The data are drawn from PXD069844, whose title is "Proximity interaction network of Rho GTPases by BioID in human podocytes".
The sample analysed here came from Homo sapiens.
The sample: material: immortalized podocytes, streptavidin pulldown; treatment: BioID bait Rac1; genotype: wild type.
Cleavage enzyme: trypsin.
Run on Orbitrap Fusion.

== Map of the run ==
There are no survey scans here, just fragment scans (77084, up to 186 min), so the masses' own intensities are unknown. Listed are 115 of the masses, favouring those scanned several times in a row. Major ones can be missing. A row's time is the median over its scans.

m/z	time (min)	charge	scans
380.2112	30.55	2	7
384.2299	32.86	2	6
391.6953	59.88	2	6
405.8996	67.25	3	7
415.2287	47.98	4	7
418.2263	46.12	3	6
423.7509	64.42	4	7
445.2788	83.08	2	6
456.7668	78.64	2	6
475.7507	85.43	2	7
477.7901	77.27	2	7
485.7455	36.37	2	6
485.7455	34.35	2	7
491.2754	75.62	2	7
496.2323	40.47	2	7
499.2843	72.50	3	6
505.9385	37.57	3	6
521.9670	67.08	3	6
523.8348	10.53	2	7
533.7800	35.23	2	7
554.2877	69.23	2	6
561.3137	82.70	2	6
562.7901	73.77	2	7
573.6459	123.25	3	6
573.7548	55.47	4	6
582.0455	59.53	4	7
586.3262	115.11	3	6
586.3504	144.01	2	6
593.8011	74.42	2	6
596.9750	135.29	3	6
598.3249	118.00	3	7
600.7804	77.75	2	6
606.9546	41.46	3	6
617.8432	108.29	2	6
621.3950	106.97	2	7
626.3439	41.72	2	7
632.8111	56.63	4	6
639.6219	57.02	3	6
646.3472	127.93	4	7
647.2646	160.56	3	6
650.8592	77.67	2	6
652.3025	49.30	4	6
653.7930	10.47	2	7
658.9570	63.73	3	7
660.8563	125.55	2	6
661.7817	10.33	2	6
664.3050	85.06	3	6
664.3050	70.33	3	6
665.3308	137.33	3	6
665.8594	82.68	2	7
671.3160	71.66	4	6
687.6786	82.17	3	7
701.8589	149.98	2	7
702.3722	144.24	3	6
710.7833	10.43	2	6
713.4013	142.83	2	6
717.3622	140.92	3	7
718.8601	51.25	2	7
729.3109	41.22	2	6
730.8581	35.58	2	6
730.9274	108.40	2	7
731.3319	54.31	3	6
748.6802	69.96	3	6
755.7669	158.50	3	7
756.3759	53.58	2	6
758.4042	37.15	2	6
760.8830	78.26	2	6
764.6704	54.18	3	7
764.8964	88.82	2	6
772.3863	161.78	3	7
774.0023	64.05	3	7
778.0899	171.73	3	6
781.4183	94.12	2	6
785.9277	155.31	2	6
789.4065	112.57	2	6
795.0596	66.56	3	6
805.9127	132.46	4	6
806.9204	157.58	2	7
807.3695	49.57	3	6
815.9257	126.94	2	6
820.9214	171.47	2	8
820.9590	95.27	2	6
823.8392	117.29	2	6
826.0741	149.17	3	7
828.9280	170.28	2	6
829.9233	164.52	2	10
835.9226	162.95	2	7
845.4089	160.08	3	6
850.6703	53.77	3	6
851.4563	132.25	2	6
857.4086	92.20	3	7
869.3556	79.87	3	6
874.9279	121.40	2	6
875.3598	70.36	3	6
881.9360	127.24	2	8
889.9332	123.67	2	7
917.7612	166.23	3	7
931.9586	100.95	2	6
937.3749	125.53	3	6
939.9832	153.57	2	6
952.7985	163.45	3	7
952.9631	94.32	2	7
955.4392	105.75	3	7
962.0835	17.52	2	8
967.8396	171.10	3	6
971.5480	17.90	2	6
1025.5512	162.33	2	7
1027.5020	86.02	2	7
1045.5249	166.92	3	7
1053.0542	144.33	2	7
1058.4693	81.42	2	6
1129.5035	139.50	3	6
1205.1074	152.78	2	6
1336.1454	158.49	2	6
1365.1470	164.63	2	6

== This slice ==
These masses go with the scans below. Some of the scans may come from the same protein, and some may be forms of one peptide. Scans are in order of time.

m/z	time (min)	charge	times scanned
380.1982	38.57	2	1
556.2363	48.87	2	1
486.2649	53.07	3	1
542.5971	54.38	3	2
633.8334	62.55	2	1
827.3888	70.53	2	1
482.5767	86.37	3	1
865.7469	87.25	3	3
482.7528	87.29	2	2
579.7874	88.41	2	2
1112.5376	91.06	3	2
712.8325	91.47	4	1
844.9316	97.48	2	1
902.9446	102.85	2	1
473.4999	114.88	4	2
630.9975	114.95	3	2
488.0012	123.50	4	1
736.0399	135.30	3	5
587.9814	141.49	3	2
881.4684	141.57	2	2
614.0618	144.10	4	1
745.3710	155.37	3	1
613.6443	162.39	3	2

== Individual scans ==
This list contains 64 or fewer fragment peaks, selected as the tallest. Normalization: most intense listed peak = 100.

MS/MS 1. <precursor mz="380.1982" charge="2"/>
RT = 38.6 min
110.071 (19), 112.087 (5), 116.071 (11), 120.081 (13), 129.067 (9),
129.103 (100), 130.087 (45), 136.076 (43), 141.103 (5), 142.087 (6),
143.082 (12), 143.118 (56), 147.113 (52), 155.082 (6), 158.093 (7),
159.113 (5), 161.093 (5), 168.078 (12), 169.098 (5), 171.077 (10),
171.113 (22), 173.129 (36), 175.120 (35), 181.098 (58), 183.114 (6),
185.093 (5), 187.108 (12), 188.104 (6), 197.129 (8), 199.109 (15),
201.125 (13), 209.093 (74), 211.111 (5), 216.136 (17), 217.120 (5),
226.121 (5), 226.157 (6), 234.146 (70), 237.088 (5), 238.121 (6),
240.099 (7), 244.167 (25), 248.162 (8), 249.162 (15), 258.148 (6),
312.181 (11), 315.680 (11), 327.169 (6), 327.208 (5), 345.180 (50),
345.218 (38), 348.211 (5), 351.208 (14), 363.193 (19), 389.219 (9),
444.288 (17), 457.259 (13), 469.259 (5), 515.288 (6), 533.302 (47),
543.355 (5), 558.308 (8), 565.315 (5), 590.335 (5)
Assignment: EPGLESK, probability 0.98
Source protein: Myosin phosphatase Rho-interacting protein (MPRIP, Q6WCQ1)
Matched peaks: 147.11: y1, 234.15: y2, 363.19: y3, 533.30: y5, 315.68: y6++, 129.10: y1-H2O, 130.09: y1-NH3, 216.14: y2-H2O, 217.12: y2-NH3, 345.18: y3-H2O, 515.29: y5-H2O, 258.15: y5-H2O++, 209.09: b2-H2O, 199.11: a2

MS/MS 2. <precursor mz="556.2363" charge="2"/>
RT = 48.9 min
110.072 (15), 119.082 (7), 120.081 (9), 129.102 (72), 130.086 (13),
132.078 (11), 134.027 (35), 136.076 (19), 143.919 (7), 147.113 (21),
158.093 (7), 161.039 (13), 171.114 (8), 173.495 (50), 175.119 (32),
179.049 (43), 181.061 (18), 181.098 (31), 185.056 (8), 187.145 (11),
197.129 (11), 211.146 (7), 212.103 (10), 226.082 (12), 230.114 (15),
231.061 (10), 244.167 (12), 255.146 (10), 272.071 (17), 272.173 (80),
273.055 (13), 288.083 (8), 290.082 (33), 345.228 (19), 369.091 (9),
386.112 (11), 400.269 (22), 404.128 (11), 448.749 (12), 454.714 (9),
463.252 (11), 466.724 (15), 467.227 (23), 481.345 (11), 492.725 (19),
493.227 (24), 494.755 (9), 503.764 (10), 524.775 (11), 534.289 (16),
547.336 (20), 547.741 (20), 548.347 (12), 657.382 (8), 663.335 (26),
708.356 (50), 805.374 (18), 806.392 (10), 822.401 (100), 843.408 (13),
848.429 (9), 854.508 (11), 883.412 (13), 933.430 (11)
Assignment: C(cm)QNC(cm)FKPR, probability 0.99
Source protein: Myosin phosphatase Rho-interacting protein (MPRIP, Q6WCQ1)
Matched peaks: 175.12: y1, 272.17: y2, 400.27: y3, 547.34: y4, 708.36: y5, 822.40: y6, 290.08: b2, 404.13: b3, 158.09: y1-NH3, 255.15: y2-NH3, 805.37: y6-NH3, 933.43: y7-NH3, 467.23: y7-NH3++, 272.07: b2-H2O, 273.06: b2-NH3, 386.11: b3-H2O, 134.03: a1, 120.08: Imm-F

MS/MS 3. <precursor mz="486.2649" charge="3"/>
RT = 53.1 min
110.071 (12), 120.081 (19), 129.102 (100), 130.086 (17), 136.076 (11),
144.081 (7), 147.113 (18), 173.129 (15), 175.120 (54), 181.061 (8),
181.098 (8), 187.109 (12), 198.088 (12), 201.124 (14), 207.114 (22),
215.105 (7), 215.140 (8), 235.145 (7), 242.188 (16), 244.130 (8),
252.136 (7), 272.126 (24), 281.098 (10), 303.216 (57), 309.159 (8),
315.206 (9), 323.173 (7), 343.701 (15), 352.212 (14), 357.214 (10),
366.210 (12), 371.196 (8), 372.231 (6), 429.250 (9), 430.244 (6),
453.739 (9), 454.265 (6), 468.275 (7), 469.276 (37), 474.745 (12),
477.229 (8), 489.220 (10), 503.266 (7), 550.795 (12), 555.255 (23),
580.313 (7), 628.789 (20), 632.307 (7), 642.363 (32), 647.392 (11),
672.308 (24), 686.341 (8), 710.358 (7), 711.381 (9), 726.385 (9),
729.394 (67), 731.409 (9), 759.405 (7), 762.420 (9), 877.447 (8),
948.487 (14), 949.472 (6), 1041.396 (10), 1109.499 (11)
Assignment: KVEPPT(-h2o)PQEPGPAK, probability 0.85; another sequence or form, probability 0.15
Source protein: Myosin phosphatase Rho-interacting protein (MPRIP, Q6WCQ1)
Matched peaks: 147.11: y1, 315.21: y3, 372.23: y4, 469.28: y5, 235.15: y5++, 726.39: y7, 453.74: y9++, 550.80: y11++, 357.21: b3, 454.27: b4, 731.41: b7, 366.21: b7++, 430.24: b8++, 129.10: y1-H2O, 130.09: y1-NH3, 201.12: y2-NH3, 580.31: y6-H2O

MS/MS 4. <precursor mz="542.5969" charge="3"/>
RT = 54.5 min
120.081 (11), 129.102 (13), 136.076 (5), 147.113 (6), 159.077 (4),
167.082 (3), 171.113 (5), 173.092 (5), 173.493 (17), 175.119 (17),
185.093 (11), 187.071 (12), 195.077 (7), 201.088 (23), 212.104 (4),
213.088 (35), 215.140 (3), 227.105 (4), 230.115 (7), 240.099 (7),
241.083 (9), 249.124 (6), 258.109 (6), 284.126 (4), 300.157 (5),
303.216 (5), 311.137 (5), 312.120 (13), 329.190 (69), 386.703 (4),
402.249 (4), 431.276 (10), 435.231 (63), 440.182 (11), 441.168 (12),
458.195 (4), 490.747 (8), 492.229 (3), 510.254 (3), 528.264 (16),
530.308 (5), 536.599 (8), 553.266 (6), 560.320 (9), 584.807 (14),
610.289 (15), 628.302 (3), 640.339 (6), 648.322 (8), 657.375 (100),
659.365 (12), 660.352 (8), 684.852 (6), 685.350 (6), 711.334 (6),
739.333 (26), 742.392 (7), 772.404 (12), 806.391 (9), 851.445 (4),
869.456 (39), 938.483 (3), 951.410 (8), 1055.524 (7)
Assignment: QEAELGEPDPEQKR, probability 0.99
Source protein: Myosin phosphatase Rho-interacting protein (MPRIP, Q6WCQ1)
Matched peaks: 175.12: y1, 303.22: y2, 431.28: y3, 560.32: y4, 657.38: y5, 329.19: y5++, 772.40: y6, 386.70: y6++, 869.46: y7, 435.23: y7++, 1055.52: y9, 528.26: y9++, 584.81: y10++, 684.85: y12++, 258.11: b2, 458.20: b4, 628.30: b6, 640.34: y5-NH3, 851.45: y7-H2O, 490.75: y8-H2O++, 240.10: b2-H2O, 241.08: b2-NH3, 311.14: b3-H2O, 312.12: b3-NH3, 440.18: b4-H2O, 441.17: b4-NH3, 553.27: b5-H2O, 610.29: b6-H2O, 739.33: b7-H2O, 951.41: b9-H2O, 230.12: a2, 536.60: prec-H2O+++, 159.08: GE-CO internal, 171.11: LG internal, 173.09: EA-CO internal, 185.09: PD-CO internal, 187.07: GE internal, 201.09: EA internal, 213.09: PD internal, 227.11: EP internal, 284.13: GEP internal, 300.16: ELG internal, 685.35: y12++ M+1

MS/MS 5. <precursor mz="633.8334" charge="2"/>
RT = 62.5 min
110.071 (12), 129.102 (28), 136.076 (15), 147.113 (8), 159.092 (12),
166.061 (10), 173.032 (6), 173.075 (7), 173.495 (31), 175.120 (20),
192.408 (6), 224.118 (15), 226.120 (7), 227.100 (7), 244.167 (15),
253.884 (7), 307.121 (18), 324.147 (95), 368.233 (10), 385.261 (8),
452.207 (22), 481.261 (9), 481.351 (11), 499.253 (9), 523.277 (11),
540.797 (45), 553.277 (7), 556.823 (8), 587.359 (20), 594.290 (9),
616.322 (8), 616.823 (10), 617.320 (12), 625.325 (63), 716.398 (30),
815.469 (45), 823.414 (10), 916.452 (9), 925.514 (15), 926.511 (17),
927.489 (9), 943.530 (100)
Assignment: WHQVETTPLR, probability 0.99
Source protein: Myosin phosphatase Rho-interacting protein (MPRIP, Q6WCQ1)
Matched peaks: 175.12: y1, 385.26: y3, 587.36: y5, 716.40: y6, 815.47: y7, 943.53: y8, 540.80: y9++, 324.15: b2, 452.21: b3, 368.23: y3-NH3, 925.51: y8-H2O, 926.51: y8-NH3, 625.33: prec-NH3++, 110.07: Imm-H, 159.09: Imm-W

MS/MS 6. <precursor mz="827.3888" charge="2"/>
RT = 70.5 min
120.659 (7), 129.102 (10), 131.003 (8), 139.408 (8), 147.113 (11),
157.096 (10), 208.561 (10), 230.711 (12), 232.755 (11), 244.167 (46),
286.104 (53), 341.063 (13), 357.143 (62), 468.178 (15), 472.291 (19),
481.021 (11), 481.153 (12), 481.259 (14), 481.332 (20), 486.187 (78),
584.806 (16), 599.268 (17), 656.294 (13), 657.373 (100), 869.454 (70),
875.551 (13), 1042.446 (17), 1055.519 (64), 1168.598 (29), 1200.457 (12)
Against scan 4, this peptide measures about 27.99 Da heavier. Recurring here: that scan's y5, y7, y9 and y10++. Moved by the same mass: that scan's b2 to 286.10, b4 to 486.19, b6 to 656.29.
Assignment: (fo)-QEAELGEPDPEQKR, probability 0.90
Source protein: Myosin phosphatase Rho-interacting protein (MPRIP, Q6WCQ1)
Matched peaks: 657.37: y5, 869.45: y7, 1055.52: y9, 1168.60: y10, 584.81: y10++, 286.10: b2, 357.14: b3, 486.19: b4, 599.27: b5, 656.29: b6, 468.18: b4-H2O

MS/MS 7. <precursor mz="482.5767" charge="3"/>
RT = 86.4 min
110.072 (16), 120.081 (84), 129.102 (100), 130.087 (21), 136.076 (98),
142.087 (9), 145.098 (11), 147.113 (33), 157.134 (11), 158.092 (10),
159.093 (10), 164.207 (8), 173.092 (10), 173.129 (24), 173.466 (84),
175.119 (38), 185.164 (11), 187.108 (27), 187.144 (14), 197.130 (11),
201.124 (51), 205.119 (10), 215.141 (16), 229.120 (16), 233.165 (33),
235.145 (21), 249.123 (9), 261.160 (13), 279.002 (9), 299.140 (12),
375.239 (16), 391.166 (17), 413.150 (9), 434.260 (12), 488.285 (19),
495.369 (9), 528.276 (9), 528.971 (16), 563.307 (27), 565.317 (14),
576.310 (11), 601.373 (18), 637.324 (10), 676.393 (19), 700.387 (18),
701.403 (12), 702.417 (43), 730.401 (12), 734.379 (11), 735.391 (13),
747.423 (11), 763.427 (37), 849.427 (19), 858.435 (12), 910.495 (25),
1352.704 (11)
Assignment: VESGYFSLEK(cm)TK, probability 0.75; another sequence or form, probability 0.25
Source protein: Myosin phosphatase Rho-interacting protein (MPRIP, Q6WCQ1), if the peptide is right
Matched peaks: 147.11: y1, 434.26: y3, 563.31: y4, 676.39: y5, 763.43: y6, 910.50: y7, 229.12: b2, 129.10: y1-H2O, 130.09: y1-NH3, 528.28: y8-H2O++, 201.12: a2, 120.08: Imm-F, 136.08: Imm-Y

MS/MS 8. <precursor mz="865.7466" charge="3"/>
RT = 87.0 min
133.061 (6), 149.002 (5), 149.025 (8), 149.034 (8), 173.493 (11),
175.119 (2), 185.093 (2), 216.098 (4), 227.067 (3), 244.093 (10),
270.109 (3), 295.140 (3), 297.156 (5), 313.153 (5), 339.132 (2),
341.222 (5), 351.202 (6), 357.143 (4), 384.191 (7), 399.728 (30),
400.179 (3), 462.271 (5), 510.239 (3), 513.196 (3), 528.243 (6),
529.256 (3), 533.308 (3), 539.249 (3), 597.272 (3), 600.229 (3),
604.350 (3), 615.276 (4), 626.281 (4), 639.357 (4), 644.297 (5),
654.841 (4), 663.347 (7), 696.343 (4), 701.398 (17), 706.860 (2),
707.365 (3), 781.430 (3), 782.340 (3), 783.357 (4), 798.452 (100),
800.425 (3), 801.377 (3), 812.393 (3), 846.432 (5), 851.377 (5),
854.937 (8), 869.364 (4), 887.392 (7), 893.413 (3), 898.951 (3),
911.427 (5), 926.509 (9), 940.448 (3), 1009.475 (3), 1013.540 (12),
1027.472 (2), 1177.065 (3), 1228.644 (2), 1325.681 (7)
Assignment: DQPDGSSLSPAQSPSQSQPPAASSLR, probability 0.99
Source protein: Myosin phosphatase Rho-interacting protein (MPRIP, Q6WCQ1)
Matched peaks: 175.12: y1, 462.27: y4, 533.31: y5, 604.35: y6, 701.40: y7, 351.20: y7++, 798.45: y8, 399.73: y8++, 926.51: y9, 1013.54: y10, 1228.64: y12, 1325.68: y13, 663.35: y13++, 706.86: y14++, 854.94: y17++, 244.09: b2, 513.20: b5, 600.23: b6, 781.43: y8-NH3, 654.84: y13-NH3++, 846.43: y17-NH3++, 227.07: b2-NH3, 782.34: b8-H2O, 869.36: b9-H2O, 216.10: a2, 313.15: a3, 185.09: SP internal, 270.11: PDG internal, 297.16: PAQ internal, 357.14: PDGS internal, 384.19: SPAQ internal, 528.24: PSQSQ internal, 707.37: y14++ M+1

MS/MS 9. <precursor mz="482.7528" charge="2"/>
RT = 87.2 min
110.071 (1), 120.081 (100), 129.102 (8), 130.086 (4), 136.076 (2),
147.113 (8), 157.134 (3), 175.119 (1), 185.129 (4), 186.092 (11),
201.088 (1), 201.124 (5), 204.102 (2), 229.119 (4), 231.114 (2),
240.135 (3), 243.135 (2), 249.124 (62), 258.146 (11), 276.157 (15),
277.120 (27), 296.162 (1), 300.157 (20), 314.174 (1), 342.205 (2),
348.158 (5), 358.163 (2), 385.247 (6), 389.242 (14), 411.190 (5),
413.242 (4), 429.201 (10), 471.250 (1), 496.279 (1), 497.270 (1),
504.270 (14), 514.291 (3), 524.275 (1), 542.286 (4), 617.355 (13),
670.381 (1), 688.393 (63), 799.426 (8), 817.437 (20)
Assignment: FEALDIEK, probability 0.99
Source protein: Myosin phosphatase Rho-interacting protein (MPRIP, Q6WCQ1)
Matched peaks: 147.11: y1, 276.16: y2, 389.24: y3, 504.27: y4, 617.36: y5, 688.39: y6, 817.44: y7, 277.12: b2, 348.16: b3, 129.10: y1-H2O, 130.09: y1-NH3, 258.15: y2-H2O, 670.38: y6-H2O, 799.43: y7-H2O, 249.12: a2, 157.13: AL-CO internal, 185.13: AL internal, 201.09: EA internal, 201.12: LD-CO internal, 229.12: LD internal, 243.14: IE internal, 296.16: EAL-H2O internal, 300.16: ALD internal, 314.17: EAL internal, 342.21: LDI internal, 358.16: DIE internal, 413.24: ALDI internal, 429.20: EALD internal, 471.25: LDIE internal, 120.08: Imm-F

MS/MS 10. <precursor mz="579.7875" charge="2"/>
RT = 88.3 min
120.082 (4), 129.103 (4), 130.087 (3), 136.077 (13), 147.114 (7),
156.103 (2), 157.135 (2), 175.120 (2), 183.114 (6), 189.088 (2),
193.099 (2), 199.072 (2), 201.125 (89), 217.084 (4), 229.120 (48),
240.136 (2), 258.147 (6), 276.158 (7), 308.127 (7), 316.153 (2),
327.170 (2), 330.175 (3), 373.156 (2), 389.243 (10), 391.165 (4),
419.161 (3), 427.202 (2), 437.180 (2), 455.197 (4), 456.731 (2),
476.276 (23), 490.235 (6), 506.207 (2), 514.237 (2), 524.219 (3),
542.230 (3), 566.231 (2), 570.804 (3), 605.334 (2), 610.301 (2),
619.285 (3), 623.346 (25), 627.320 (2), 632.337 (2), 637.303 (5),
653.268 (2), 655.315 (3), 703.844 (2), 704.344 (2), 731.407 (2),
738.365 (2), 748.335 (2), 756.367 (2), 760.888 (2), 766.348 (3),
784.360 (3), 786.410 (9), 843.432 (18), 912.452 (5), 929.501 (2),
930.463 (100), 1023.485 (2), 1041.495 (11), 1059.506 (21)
Assignment: VESGYFSLEK, probability 0.99
Source protein: Myosin phosphatase Rho-interacting protein (MPRIP, Q6WCQ1)
Matched peaks: 147.11: y1, 276.16: y2, 389.24: y3, 476.28: y4, 623.35: y5, 786.41: y6, 843.43: y7, 930.46: y8, 1059.51: y9, 229.12: b2, 316.15: b3, 129.10: y1-H2O, 130.09: y1-NH3, 258.15: y2-H2O, 605.33: y5-H2O, 912.45: y8-H2O, 456.73: y8-H2O++, 1041.50: y9-H2O, 201.13: a2, 189.09: ES-CO internal, 199.07: ES-H2O internal, 217.08: ES internal, 308.13: SGY internal, 455.20: SGYF internal, 120.08: Imm-F, 136.08: Imm-Y

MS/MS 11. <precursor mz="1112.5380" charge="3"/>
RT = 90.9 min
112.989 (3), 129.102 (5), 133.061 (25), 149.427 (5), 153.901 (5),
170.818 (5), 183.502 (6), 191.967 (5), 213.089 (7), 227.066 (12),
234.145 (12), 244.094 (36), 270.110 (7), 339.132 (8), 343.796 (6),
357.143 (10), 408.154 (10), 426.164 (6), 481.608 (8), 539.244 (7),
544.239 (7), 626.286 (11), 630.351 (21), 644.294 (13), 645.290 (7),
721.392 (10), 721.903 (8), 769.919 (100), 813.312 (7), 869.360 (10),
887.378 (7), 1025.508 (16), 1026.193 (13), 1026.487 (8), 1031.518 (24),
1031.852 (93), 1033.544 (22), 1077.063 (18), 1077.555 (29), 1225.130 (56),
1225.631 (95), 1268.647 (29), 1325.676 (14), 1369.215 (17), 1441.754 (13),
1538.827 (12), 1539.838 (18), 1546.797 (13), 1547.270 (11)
Relative to scan 8, this peptide measures about 740.37 Da heavier. Recurring here: that scan's b2. Shifted by that mass, divided by the ion's charge: that scan's y7 to 1441.75 (y14 here), y7++ to 721.39 (y14++ here), y8 to 1538.83 (y15 here), y8++ to 769.92 (y15++ here), y13++ to 1033.54 (y20++ here).
Assignment: DQPDGSSLSPAQSPSQSQPPAASSLREPGLESK, probability 0.90
Source protein: Myosin phosphatase Rho-interacting protein (MPRIP, Q6WCQ1)
Matched peaks: 234.15: y2, 630.35: y6, 1441.75: y14, 721.39: y14++, 1538.83: y15, 769.92: y15++, 1033.54: y20++, 1077.06: y21++, 1225.13: y24++, 1268.65: y25++, 1546.80: y31++, 1031.52: y31+++, 244.09: b2, 887.38: b9, 129.10: y1-H2O, 227.07: b2-NH3, 869.36: b9-H2O, 213.09: PD internal, 270.11: PDG internal, 357.14: PDGS internal, 1077.56: y21++ M+1, 1225.63: y24++ M+1, 1539.84: y15 M+1

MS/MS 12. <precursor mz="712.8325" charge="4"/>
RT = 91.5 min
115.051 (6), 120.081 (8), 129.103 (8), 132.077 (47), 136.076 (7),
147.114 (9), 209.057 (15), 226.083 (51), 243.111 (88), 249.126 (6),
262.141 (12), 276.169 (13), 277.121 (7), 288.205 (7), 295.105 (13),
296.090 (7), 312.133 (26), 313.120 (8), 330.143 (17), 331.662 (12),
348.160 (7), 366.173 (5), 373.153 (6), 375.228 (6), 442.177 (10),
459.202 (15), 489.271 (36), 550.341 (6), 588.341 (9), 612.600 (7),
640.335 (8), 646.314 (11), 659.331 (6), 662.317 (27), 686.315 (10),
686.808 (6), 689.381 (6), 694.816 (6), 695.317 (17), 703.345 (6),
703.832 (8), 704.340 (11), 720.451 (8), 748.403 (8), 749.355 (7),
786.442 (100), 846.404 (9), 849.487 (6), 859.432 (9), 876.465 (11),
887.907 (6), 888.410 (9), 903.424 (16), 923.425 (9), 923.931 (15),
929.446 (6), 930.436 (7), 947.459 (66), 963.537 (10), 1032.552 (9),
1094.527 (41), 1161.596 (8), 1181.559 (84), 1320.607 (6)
Assignment: FEALDIEKAEHM(ox)ETNAVGPSPSSDTR selected as M+1, probability 0.90
Source protein: Myosin phosphatase Rho-interacting protein (MPRIP, Q6WCQ1)
Matched peaks: 276.17: y2, 662.32: y6, 331.66: y6++, 749.36: y7, 846.40: y8, 903.42: y9, 277.12: b2, 348.16: b3, 887.91: b15++, 923.43: b16++, 366.17: y7-H2O++, 249.13: a2, 120.08: Imm-F, 888.41: b15++ M+1, 923.93: b16++ M+1

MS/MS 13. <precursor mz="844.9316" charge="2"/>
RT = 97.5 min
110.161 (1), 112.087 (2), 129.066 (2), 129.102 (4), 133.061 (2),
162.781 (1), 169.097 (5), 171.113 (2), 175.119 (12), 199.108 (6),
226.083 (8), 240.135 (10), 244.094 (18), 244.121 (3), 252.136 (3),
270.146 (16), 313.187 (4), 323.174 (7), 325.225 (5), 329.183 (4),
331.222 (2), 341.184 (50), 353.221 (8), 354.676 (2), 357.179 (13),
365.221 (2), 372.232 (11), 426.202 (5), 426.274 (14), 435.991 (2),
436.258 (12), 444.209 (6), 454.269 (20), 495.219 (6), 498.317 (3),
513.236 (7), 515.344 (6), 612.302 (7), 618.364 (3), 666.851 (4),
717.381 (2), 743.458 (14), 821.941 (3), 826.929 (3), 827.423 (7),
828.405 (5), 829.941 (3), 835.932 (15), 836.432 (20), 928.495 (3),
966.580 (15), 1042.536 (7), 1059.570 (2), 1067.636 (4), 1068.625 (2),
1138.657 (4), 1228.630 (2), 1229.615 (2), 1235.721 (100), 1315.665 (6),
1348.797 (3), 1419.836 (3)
Assignment: (fo)-SQISSVNSDVEALRR, probability 0.85; another sequence or form, probability 0.15
Source protein: Myosin phosphatase Rho-interacting protein (MPRIP, Q6WCQ1)
Matched peaks: 175.12: y1, 331.22: y2, 515.34: y4, 743.46: y6, 1059.57: y9, 666.85: y12++, 244.09: b2, 357.18: b3, 444.21: b4, 498.32: y4-NH3, 928.50: y8-NH3, 1042.54: y9-NH3, 1228.63: y11-NH3, 1315.67: y12-NH3, 226.08: b2-H2O, 426.20: b4-H2O, 513.24: b5-H2O, 612.30: b6-H2O, 329.18: a3, 835.93: prec-H2O++, 836.43: prec-NH3++, 112.09: Imm-R-NH3

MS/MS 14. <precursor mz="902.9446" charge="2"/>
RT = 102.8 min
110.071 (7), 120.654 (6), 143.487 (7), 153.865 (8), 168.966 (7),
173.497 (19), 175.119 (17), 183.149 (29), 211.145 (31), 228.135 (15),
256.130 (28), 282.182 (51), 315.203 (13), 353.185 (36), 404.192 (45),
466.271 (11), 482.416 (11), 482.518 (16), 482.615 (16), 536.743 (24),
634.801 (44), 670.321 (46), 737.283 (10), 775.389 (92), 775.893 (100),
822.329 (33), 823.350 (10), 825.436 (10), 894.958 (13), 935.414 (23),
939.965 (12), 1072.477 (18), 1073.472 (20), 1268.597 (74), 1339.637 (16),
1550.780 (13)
Assignment: (fo)-QVPIAPVHLSSEDGGDR, probability 0.90
Source protein: Myosin phosphatase Rho-interacting protein (MPRIP, Q6WCQ1)
Matched peaks: 175.12: y1, 404.19: y4, 822.33: y8, 935.41: y9, 1072.48: y10, 536.74: y10++, 1268.60: y12, 634.80: y12++, 1339.64: y13, 670.32: y13++, 775.39: y15++, 256.13: b2, 353.19: b3, 466.27: b4, 228.14: a2, 183.15: PI-CO internal, 211.15: PI internal, 282.18: PIA internal, 110.07: Imm-H, 775.89: y15++ M+1, 1073.47: y10 M+1

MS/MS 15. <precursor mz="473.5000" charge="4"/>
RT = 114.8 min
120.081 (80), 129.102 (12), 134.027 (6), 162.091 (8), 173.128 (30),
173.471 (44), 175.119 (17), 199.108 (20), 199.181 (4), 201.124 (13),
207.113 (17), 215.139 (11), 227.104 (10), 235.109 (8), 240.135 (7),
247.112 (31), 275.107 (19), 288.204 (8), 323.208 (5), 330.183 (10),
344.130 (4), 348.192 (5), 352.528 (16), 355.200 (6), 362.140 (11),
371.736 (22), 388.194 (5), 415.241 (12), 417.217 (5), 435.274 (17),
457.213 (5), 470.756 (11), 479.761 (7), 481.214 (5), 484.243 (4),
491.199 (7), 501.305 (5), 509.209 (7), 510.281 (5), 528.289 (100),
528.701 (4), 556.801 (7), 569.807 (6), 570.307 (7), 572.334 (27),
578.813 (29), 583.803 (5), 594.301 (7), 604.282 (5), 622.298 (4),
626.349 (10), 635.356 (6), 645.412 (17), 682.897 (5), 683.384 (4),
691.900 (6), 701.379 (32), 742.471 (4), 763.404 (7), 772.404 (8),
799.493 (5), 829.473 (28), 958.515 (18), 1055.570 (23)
Assignment: FSLC(cm)ILTPEKEHFIR, probability 0.99
Source protein: Myosin phosphatase Rho-interacting protein (MPRIP, Q6WCQ1)
Matched peaks: 175.12: y1, 288.20: y2, 435.27: y3, 572.33: y4, 701.38: y5, 829.47: y6, 415.24: y6++, 958.52: y7, 479.76: y7++, 1055.57: y8, 528.29: y8++, 352.53: y8+++, 578.81: y9++, 635.36: y10++, 691.90: y11++, 772.40: y12++, 235.11: b2, 348.19: b3, 509.21: b4, 622.30: b5, 470.76: y7-H2O++, 569.81: y9-H2O++, 626.35: y10-H2O++, 682.90: y11-H2O++, 683.38: y11-NH3++, 763.40: y12-H2O++, 330.18: b3-H2O, 491.20: b4-H2O, 604.28: b5-H2O, 207.11: a2, 481.21: a4, 594.30: a5, 173.13: SL-CO internal, 199.11: TP internal, 201.12: SL internal, 215.14: LT internal, 227.10: PE internal, 247.11: LC(cm)-CO internal, 275.11: LC(cm) internal, 344.13: SLC(cm)-H2O internal, 355.20: PEK internal, 362.14: SLC(cm) internal, 388.19: LC(cm)I internal, 484.24: PEKE internal, 120.08: Imm-F, 570.31: y9-H2O++ M+1

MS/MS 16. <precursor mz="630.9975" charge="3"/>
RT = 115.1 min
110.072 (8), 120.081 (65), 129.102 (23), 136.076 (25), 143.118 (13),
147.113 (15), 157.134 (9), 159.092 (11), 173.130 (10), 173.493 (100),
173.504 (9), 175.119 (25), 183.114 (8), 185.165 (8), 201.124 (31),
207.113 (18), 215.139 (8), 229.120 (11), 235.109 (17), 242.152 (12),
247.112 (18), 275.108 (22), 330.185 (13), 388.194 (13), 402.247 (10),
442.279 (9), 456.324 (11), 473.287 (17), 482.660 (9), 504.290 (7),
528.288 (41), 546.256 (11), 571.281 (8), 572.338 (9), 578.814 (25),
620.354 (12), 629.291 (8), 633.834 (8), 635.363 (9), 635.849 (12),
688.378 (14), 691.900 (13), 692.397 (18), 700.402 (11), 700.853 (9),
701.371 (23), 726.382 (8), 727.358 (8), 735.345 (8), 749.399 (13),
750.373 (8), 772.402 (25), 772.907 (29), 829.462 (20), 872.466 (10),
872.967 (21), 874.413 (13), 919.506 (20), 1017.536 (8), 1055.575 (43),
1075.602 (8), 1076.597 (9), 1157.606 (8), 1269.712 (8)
The same neutral mass as scan 15, at another charge and at about the same time. Shared peaks include that scan's y5, y6, y8, y8++, y9++, y10++, y11++ and y12++.
Assignment: FSLC(cm)ILTPEKEHFIR, probability 0.99
Source protein: Myosin phosphatase Rho-interacting protein (MPRIP, Q6WCQ1)
Matched peaks: 175.12: y1, 572.34: y4, 701.37: y5, 829.46: y6, 1055.58: y8, 528.29: y8++, 578.81: y9++, 1269.71: y10, 635.36: y10++, 691.90: y11++, 772.40: y12++, 872.47: y14++, 235.11: b2, 330.19: b3-H2O, 207.11: a2, 388.19: LC(cm)I internal, 110.07: Imm-H, 120.08: Imm-F, 692.40: y11++ M+1, 772.91: y12++ M+1, 872.97: y14++ M+1

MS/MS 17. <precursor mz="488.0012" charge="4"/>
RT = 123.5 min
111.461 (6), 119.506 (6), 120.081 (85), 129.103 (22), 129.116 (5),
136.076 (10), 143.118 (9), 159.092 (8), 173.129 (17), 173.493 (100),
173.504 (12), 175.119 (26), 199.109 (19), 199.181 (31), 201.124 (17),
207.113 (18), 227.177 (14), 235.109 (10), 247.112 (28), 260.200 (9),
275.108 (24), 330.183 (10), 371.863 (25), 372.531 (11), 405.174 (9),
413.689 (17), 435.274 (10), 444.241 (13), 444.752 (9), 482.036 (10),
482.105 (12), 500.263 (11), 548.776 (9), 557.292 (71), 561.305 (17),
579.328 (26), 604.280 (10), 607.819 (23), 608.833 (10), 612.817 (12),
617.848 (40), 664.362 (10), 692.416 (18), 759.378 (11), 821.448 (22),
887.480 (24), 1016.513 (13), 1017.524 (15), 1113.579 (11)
Assignment: FSLC(cm)ILTPEK(cm)EHFIR, probability 0.45; another sequence or form, probability 0.55
Source protein: Myosin phosphatase Rho-interacting protein (MPRIP, Q6WCQ1), if the peptide is right
Matched peaks: 175.12: y1, 435.27: y3, 887.48: y6, 444.24: y6++, 1016.51: y7, 1113.58: y8, 557.29: y8++, 371.86: y8+++, 607.82: y9++, 664.36: y10++, 235.11: b2, 548.78: y8-NH3++, 330.18: b3-H2O, 604.28: b5-H2O, 207.11: a2, 120.08: Imm-F, 129.12: Imm-R, 1017.52: y7 M+1

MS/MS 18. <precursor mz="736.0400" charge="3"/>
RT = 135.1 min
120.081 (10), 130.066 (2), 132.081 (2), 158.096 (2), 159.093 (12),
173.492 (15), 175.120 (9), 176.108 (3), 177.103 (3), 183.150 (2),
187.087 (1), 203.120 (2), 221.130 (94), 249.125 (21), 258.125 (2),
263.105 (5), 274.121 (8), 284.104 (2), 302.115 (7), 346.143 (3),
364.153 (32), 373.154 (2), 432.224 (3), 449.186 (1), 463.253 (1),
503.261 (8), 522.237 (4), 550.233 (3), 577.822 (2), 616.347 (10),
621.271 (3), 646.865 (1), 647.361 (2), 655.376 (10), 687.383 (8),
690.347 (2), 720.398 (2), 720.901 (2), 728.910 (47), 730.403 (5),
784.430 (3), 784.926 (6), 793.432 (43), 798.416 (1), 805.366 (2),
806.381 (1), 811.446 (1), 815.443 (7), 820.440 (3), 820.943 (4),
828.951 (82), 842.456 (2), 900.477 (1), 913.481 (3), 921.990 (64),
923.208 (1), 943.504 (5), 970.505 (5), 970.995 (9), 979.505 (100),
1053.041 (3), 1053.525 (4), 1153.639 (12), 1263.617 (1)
Assignment: TFDWAEFRPIQQALAQER, probability 0.99
Source protein: Myosin phosphatase Rho-interacting protein (MPRIP, Q6WCQ1)
Matched peaks: 175.12: y1, 432.22: y3, 503.26: y4, 616.35: y5, 687.38: y6, 815.44: y7, 943.50: y8, 1153.64: y10, 655.38: y11++, 728.91: y12++, 793.43: y13++, 828.95: y14++, 921.99: y15++, 979.51: y16++, 1053.04: y17++, 249.13: b2, 364.15: b3, 550.23: b4, 621.27: b5, 1263.62: b10, 158.10: y1-NH3, 798.42: y7-NH3, 463.25: y8-H2O++, 646.87: y11-NH3++, 720.40: y12-NH3++, 784.43: y13-H2O++, 820.44: y14-NH3++, 913.48: y15-NH3++, 970.51: y16-H2O++, 971.00: y16-NH3++, 346.14: b3-H2O, 221.13: a2, 522.24: a4, 258.13: WA internal, 263.11: FD internal, 274.12: DW-CO internal, 302.12: DW internal, 373.15: DWA internal, 449.19: FDW internal, 120.08: Imm-F, 159.09: Imm-W, 647.36: y11-NH3++ M+1, 720.90: y12-NH3++ M+1, 784.93: y13-H2O++ M+1, 820.94: y14-NH3++ M+1

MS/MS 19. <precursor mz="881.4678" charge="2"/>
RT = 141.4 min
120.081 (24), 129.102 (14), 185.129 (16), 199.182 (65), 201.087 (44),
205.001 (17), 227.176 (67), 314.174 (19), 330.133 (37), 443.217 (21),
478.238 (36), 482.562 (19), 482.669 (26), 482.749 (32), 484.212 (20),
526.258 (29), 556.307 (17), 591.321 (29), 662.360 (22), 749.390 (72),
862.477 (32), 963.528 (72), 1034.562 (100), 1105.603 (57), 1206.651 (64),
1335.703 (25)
Assignment: LLAEETAATISAIEAMK, probability 0.99
Source protein: Myosin phosphatase Rho-interacting protein (MPRIP, Q6WCQ1)
Matched peaks: 478.24: y4, 591.32: y5, 662.36: y6, 749.39: y7, 862.48: y8, 963.53: y9, 1034.56: y10, 1105.60: y11, 1206.65: y12, 1335.70: y13, 227.18: b2, 556.31: b5, 129.10: y1-H2O, 199.18: a2, 185.13: LA internal, 201.09: AE internal, 314.17: LAE internal, 330.13: AEE internal, 443.22: LAEE internal

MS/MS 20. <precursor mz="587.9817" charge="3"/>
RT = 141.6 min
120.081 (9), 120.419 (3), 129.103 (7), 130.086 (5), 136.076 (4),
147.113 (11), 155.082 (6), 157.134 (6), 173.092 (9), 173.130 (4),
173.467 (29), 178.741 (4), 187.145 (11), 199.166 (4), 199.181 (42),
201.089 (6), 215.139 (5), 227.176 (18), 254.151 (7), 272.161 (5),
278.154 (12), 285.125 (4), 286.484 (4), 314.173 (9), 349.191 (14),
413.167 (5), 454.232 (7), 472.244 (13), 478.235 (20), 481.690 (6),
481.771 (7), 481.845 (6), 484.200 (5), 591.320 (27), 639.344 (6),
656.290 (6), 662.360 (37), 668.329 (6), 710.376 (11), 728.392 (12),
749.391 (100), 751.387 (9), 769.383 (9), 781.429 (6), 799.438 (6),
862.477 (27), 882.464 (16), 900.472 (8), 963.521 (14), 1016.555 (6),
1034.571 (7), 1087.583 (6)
Same neutral mass as scan 19, in a different charge state and at about the same time. Recurring here: that scan's b2, y4, y5, y6, y7, y8, y9 and y10.
Assignment: LLAEETAATISAIEAMK, probability 0.99
Source protein: Myosin phosphatase Rho-interacting protein (MPRIP, Q6WCQ1)
Matched peaks: 147.11: y1, 278.15: y2, 349.19: y3, 478.24: y4, 591.32: y5, 662.36: y6, 749.39: y7, 862.48: y8, 963.52: y9, 1034.57: y10, 227.18: b2, 728.39: b7, 900.47: b9, 129.10: y1-H2O, 130.09: y1-NH3, 1016.56: y10-H2O, 1087.58: y11-H2O, 639.34: b6-H2O, 710.38: b7-H2O, 882.46: b9-H2O, 199.18: a2, 155.08: TA-H2O internal, 173.09: TA internal, 187.15: TI-CO internal, 201.09: AE internal, 215.14: TI internal, 254.15: ISA-H2O internal, 272.16: ISA internal, 314.17: LAE internal

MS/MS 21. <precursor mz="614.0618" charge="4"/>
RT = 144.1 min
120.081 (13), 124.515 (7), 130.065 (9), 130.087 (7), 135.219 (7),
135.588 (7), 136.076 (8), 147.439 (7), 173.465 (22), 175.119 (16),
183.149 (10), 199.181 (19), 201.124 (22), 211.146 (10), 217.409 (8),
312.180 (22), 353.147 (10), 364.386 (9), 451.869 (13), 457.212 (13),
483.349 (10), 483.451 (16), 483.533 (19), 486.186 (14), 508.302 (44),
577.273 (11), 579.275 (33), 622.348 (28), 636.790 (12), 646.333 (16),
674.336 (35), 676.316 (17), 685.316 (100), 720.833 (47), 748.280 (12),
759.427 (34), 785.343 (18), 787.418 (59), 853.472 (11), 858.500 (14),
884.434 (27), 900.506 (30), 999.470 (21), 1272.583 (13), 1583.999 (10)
Assignment: PIYGGWLLLAPDGTDFDNPVHR, probability 0.99
Source protein: Myosin phosphatase Rho-interacting protein (MPRIP, Q6WCQ1)
Matched peaks: 175.12: y1, 312.18: y2, 508.30: y4, 622.35: y5, 884.43: y7, 999.47: y8, 579.28: y10++, 1272.58: y11, 636.79: y11++, 685.32: y12++, 457.21: y12+++, 720.83: y13++, 211.15: b2, 674.34: b6, 787.42: b7, 900.51: b8, 676.32: y12-H2O++, 183.15: a2, 759.43: a7, 486.19: PDGTD internal, 120.08: Imm-F, 136.08: Imm-Y

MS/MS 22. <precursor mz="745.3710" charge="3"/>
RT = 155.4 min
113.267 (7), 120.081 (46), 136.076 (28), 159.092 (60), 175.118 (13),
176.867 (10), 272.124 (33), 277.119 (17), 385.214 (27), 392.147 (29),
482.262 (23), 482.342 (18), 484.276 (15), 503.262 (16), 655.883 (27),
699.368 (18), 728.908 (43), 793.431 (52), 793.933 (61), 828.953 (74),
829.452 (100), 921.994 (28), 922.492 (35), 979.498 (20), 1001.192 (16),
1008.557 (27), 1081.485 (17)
Assignment: (fo)-TFDWAEFRPIQQALAQER, probability 0.35; another sequence or form, probability 0.65
Source protein: Myosin phosphatase Rho-interacting protein (MPRIP, Q6WCQ1), if the peptide is right
Matched peaks: 175.12: y1, 503.26: y4, 728.91: y12++, 793.43: y13++, 828.95: y14++, 921.99: y15++, 979.50: y16++, 277.12: b2, 392.15: b3, 1081.49: b8, 120.08: Imm-F, 159.09: Imm-W, 793.93: y13++ M+1, 829.45: y14++ M+1, 922.49: y15++ M+1

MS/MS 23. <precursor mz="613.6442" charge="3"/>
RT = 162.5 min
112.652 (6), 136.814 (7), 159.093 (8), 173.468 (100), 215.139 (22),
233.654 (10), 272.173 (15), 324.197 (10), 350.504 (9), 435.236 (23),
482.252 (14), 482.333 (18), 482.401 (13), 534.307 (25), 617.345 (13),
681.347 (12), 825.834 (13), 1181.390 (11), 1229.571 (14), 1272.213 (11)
Assignment: EIVSGWLEMLM(ox)VYPR, probability 0.85; EIVSGWLEM(ox)LMVYPR, probability 0.05
Source protein: Myosin phosphatase Rho-interacting protein (MPRIP, Q6WCQ1)
Matched peaks for the leading candidate: 272.17: y2, 435.24: y3, 534.31: y4, 681.35: y5, 324.20: b3-H2O, 215.14: a2, 159.09: Imm-W

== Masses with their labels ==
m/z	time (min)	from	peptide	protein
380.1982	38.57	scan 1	EPGLESK	MPRIP
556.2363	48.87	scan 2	C(cm)QNC(cm)FKPR	MPRIP
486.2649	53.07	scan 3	KVEPPT(-h2o)PQEPGPAK	MPRIP
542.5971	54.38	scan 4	QEAELGEPDPEQKR	MPRIP
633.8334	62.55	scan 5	WHQVETTPLR	MPRIP
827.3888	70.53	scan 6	(fo)-QEAELGEPDPEQKR	MPRIP
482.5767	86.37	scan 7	VESGYFSLEK(cm)TK (uncertain)	MPRIP, if the peptide is right
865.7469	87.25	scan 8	DQPDGSSLSPAQSPSQSQPPAASSLR	MPRIP
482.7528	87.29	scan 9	FEALDIEK	MPRIP
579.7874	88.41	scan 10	VESGYFSLEK	MPRIP
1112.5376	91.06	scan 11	DQPDGSSLSPAQSPSQSQPPAASSLREPGLESK	MPRIP
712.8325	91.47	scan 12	FEALDIEKAEHM(ox)ETNAVGPSPSSDTR selected as M+1	MPRIP
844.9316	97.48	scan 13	(fo)-SQISSVNSDVEALRR	MPRIP
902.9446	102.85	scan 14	(fo)-QVPIAPVHLSSEDGGDR	MPRIP
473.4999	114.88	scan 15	FSLC(cm)ILTPEKEHFIR	MPRIP
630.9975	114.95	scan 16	FSLC(cm)ILTPEKEHFIR	MPRIP
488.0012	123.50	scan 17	FSLC(cm)ILTPEK(cm)EHFIR (only a guess)	MPRIP, if the peptide is right
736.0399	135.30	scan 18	TFDWAEFRPIQQALAQER	MPRIP
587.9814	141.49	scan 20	LLAEETAATISAIEAMK	MPRIP
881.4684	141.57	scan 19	LLAEETAATISAIEAMK	MPRIP
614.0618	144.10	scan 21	PIYGGWLLLAPDGTDFDNPVHR	MPRIP
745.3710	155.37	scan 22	(fo)-TFDWAEFRPIQQALAQER (only a guess)	MPRIP, if the peptide is right
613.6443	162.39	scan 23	EIVSGWLEMLM(ox)VYPR (site uncertain)	MPRIP

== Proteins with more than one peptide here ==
- Scans 1, 2, 3, 4, 5, 6, 8, 9, 10, 11, 12, 13, 14, 15, 16, 18, 19, 20, 21 and 23: 17 peptides of Myosin phosphatase Rho-interacting protein (MPRIP, Q6WCQ1). These scans cover residues 22-29, 44-65, 117-131, 136-150, 161-174, 212-244, 263-272, 307-332, 515-528, 542-559, 640-649, 653-669, 760-776 and 793-807 of its 1025 residues. Scans 7, 17 and 22 may belong here too.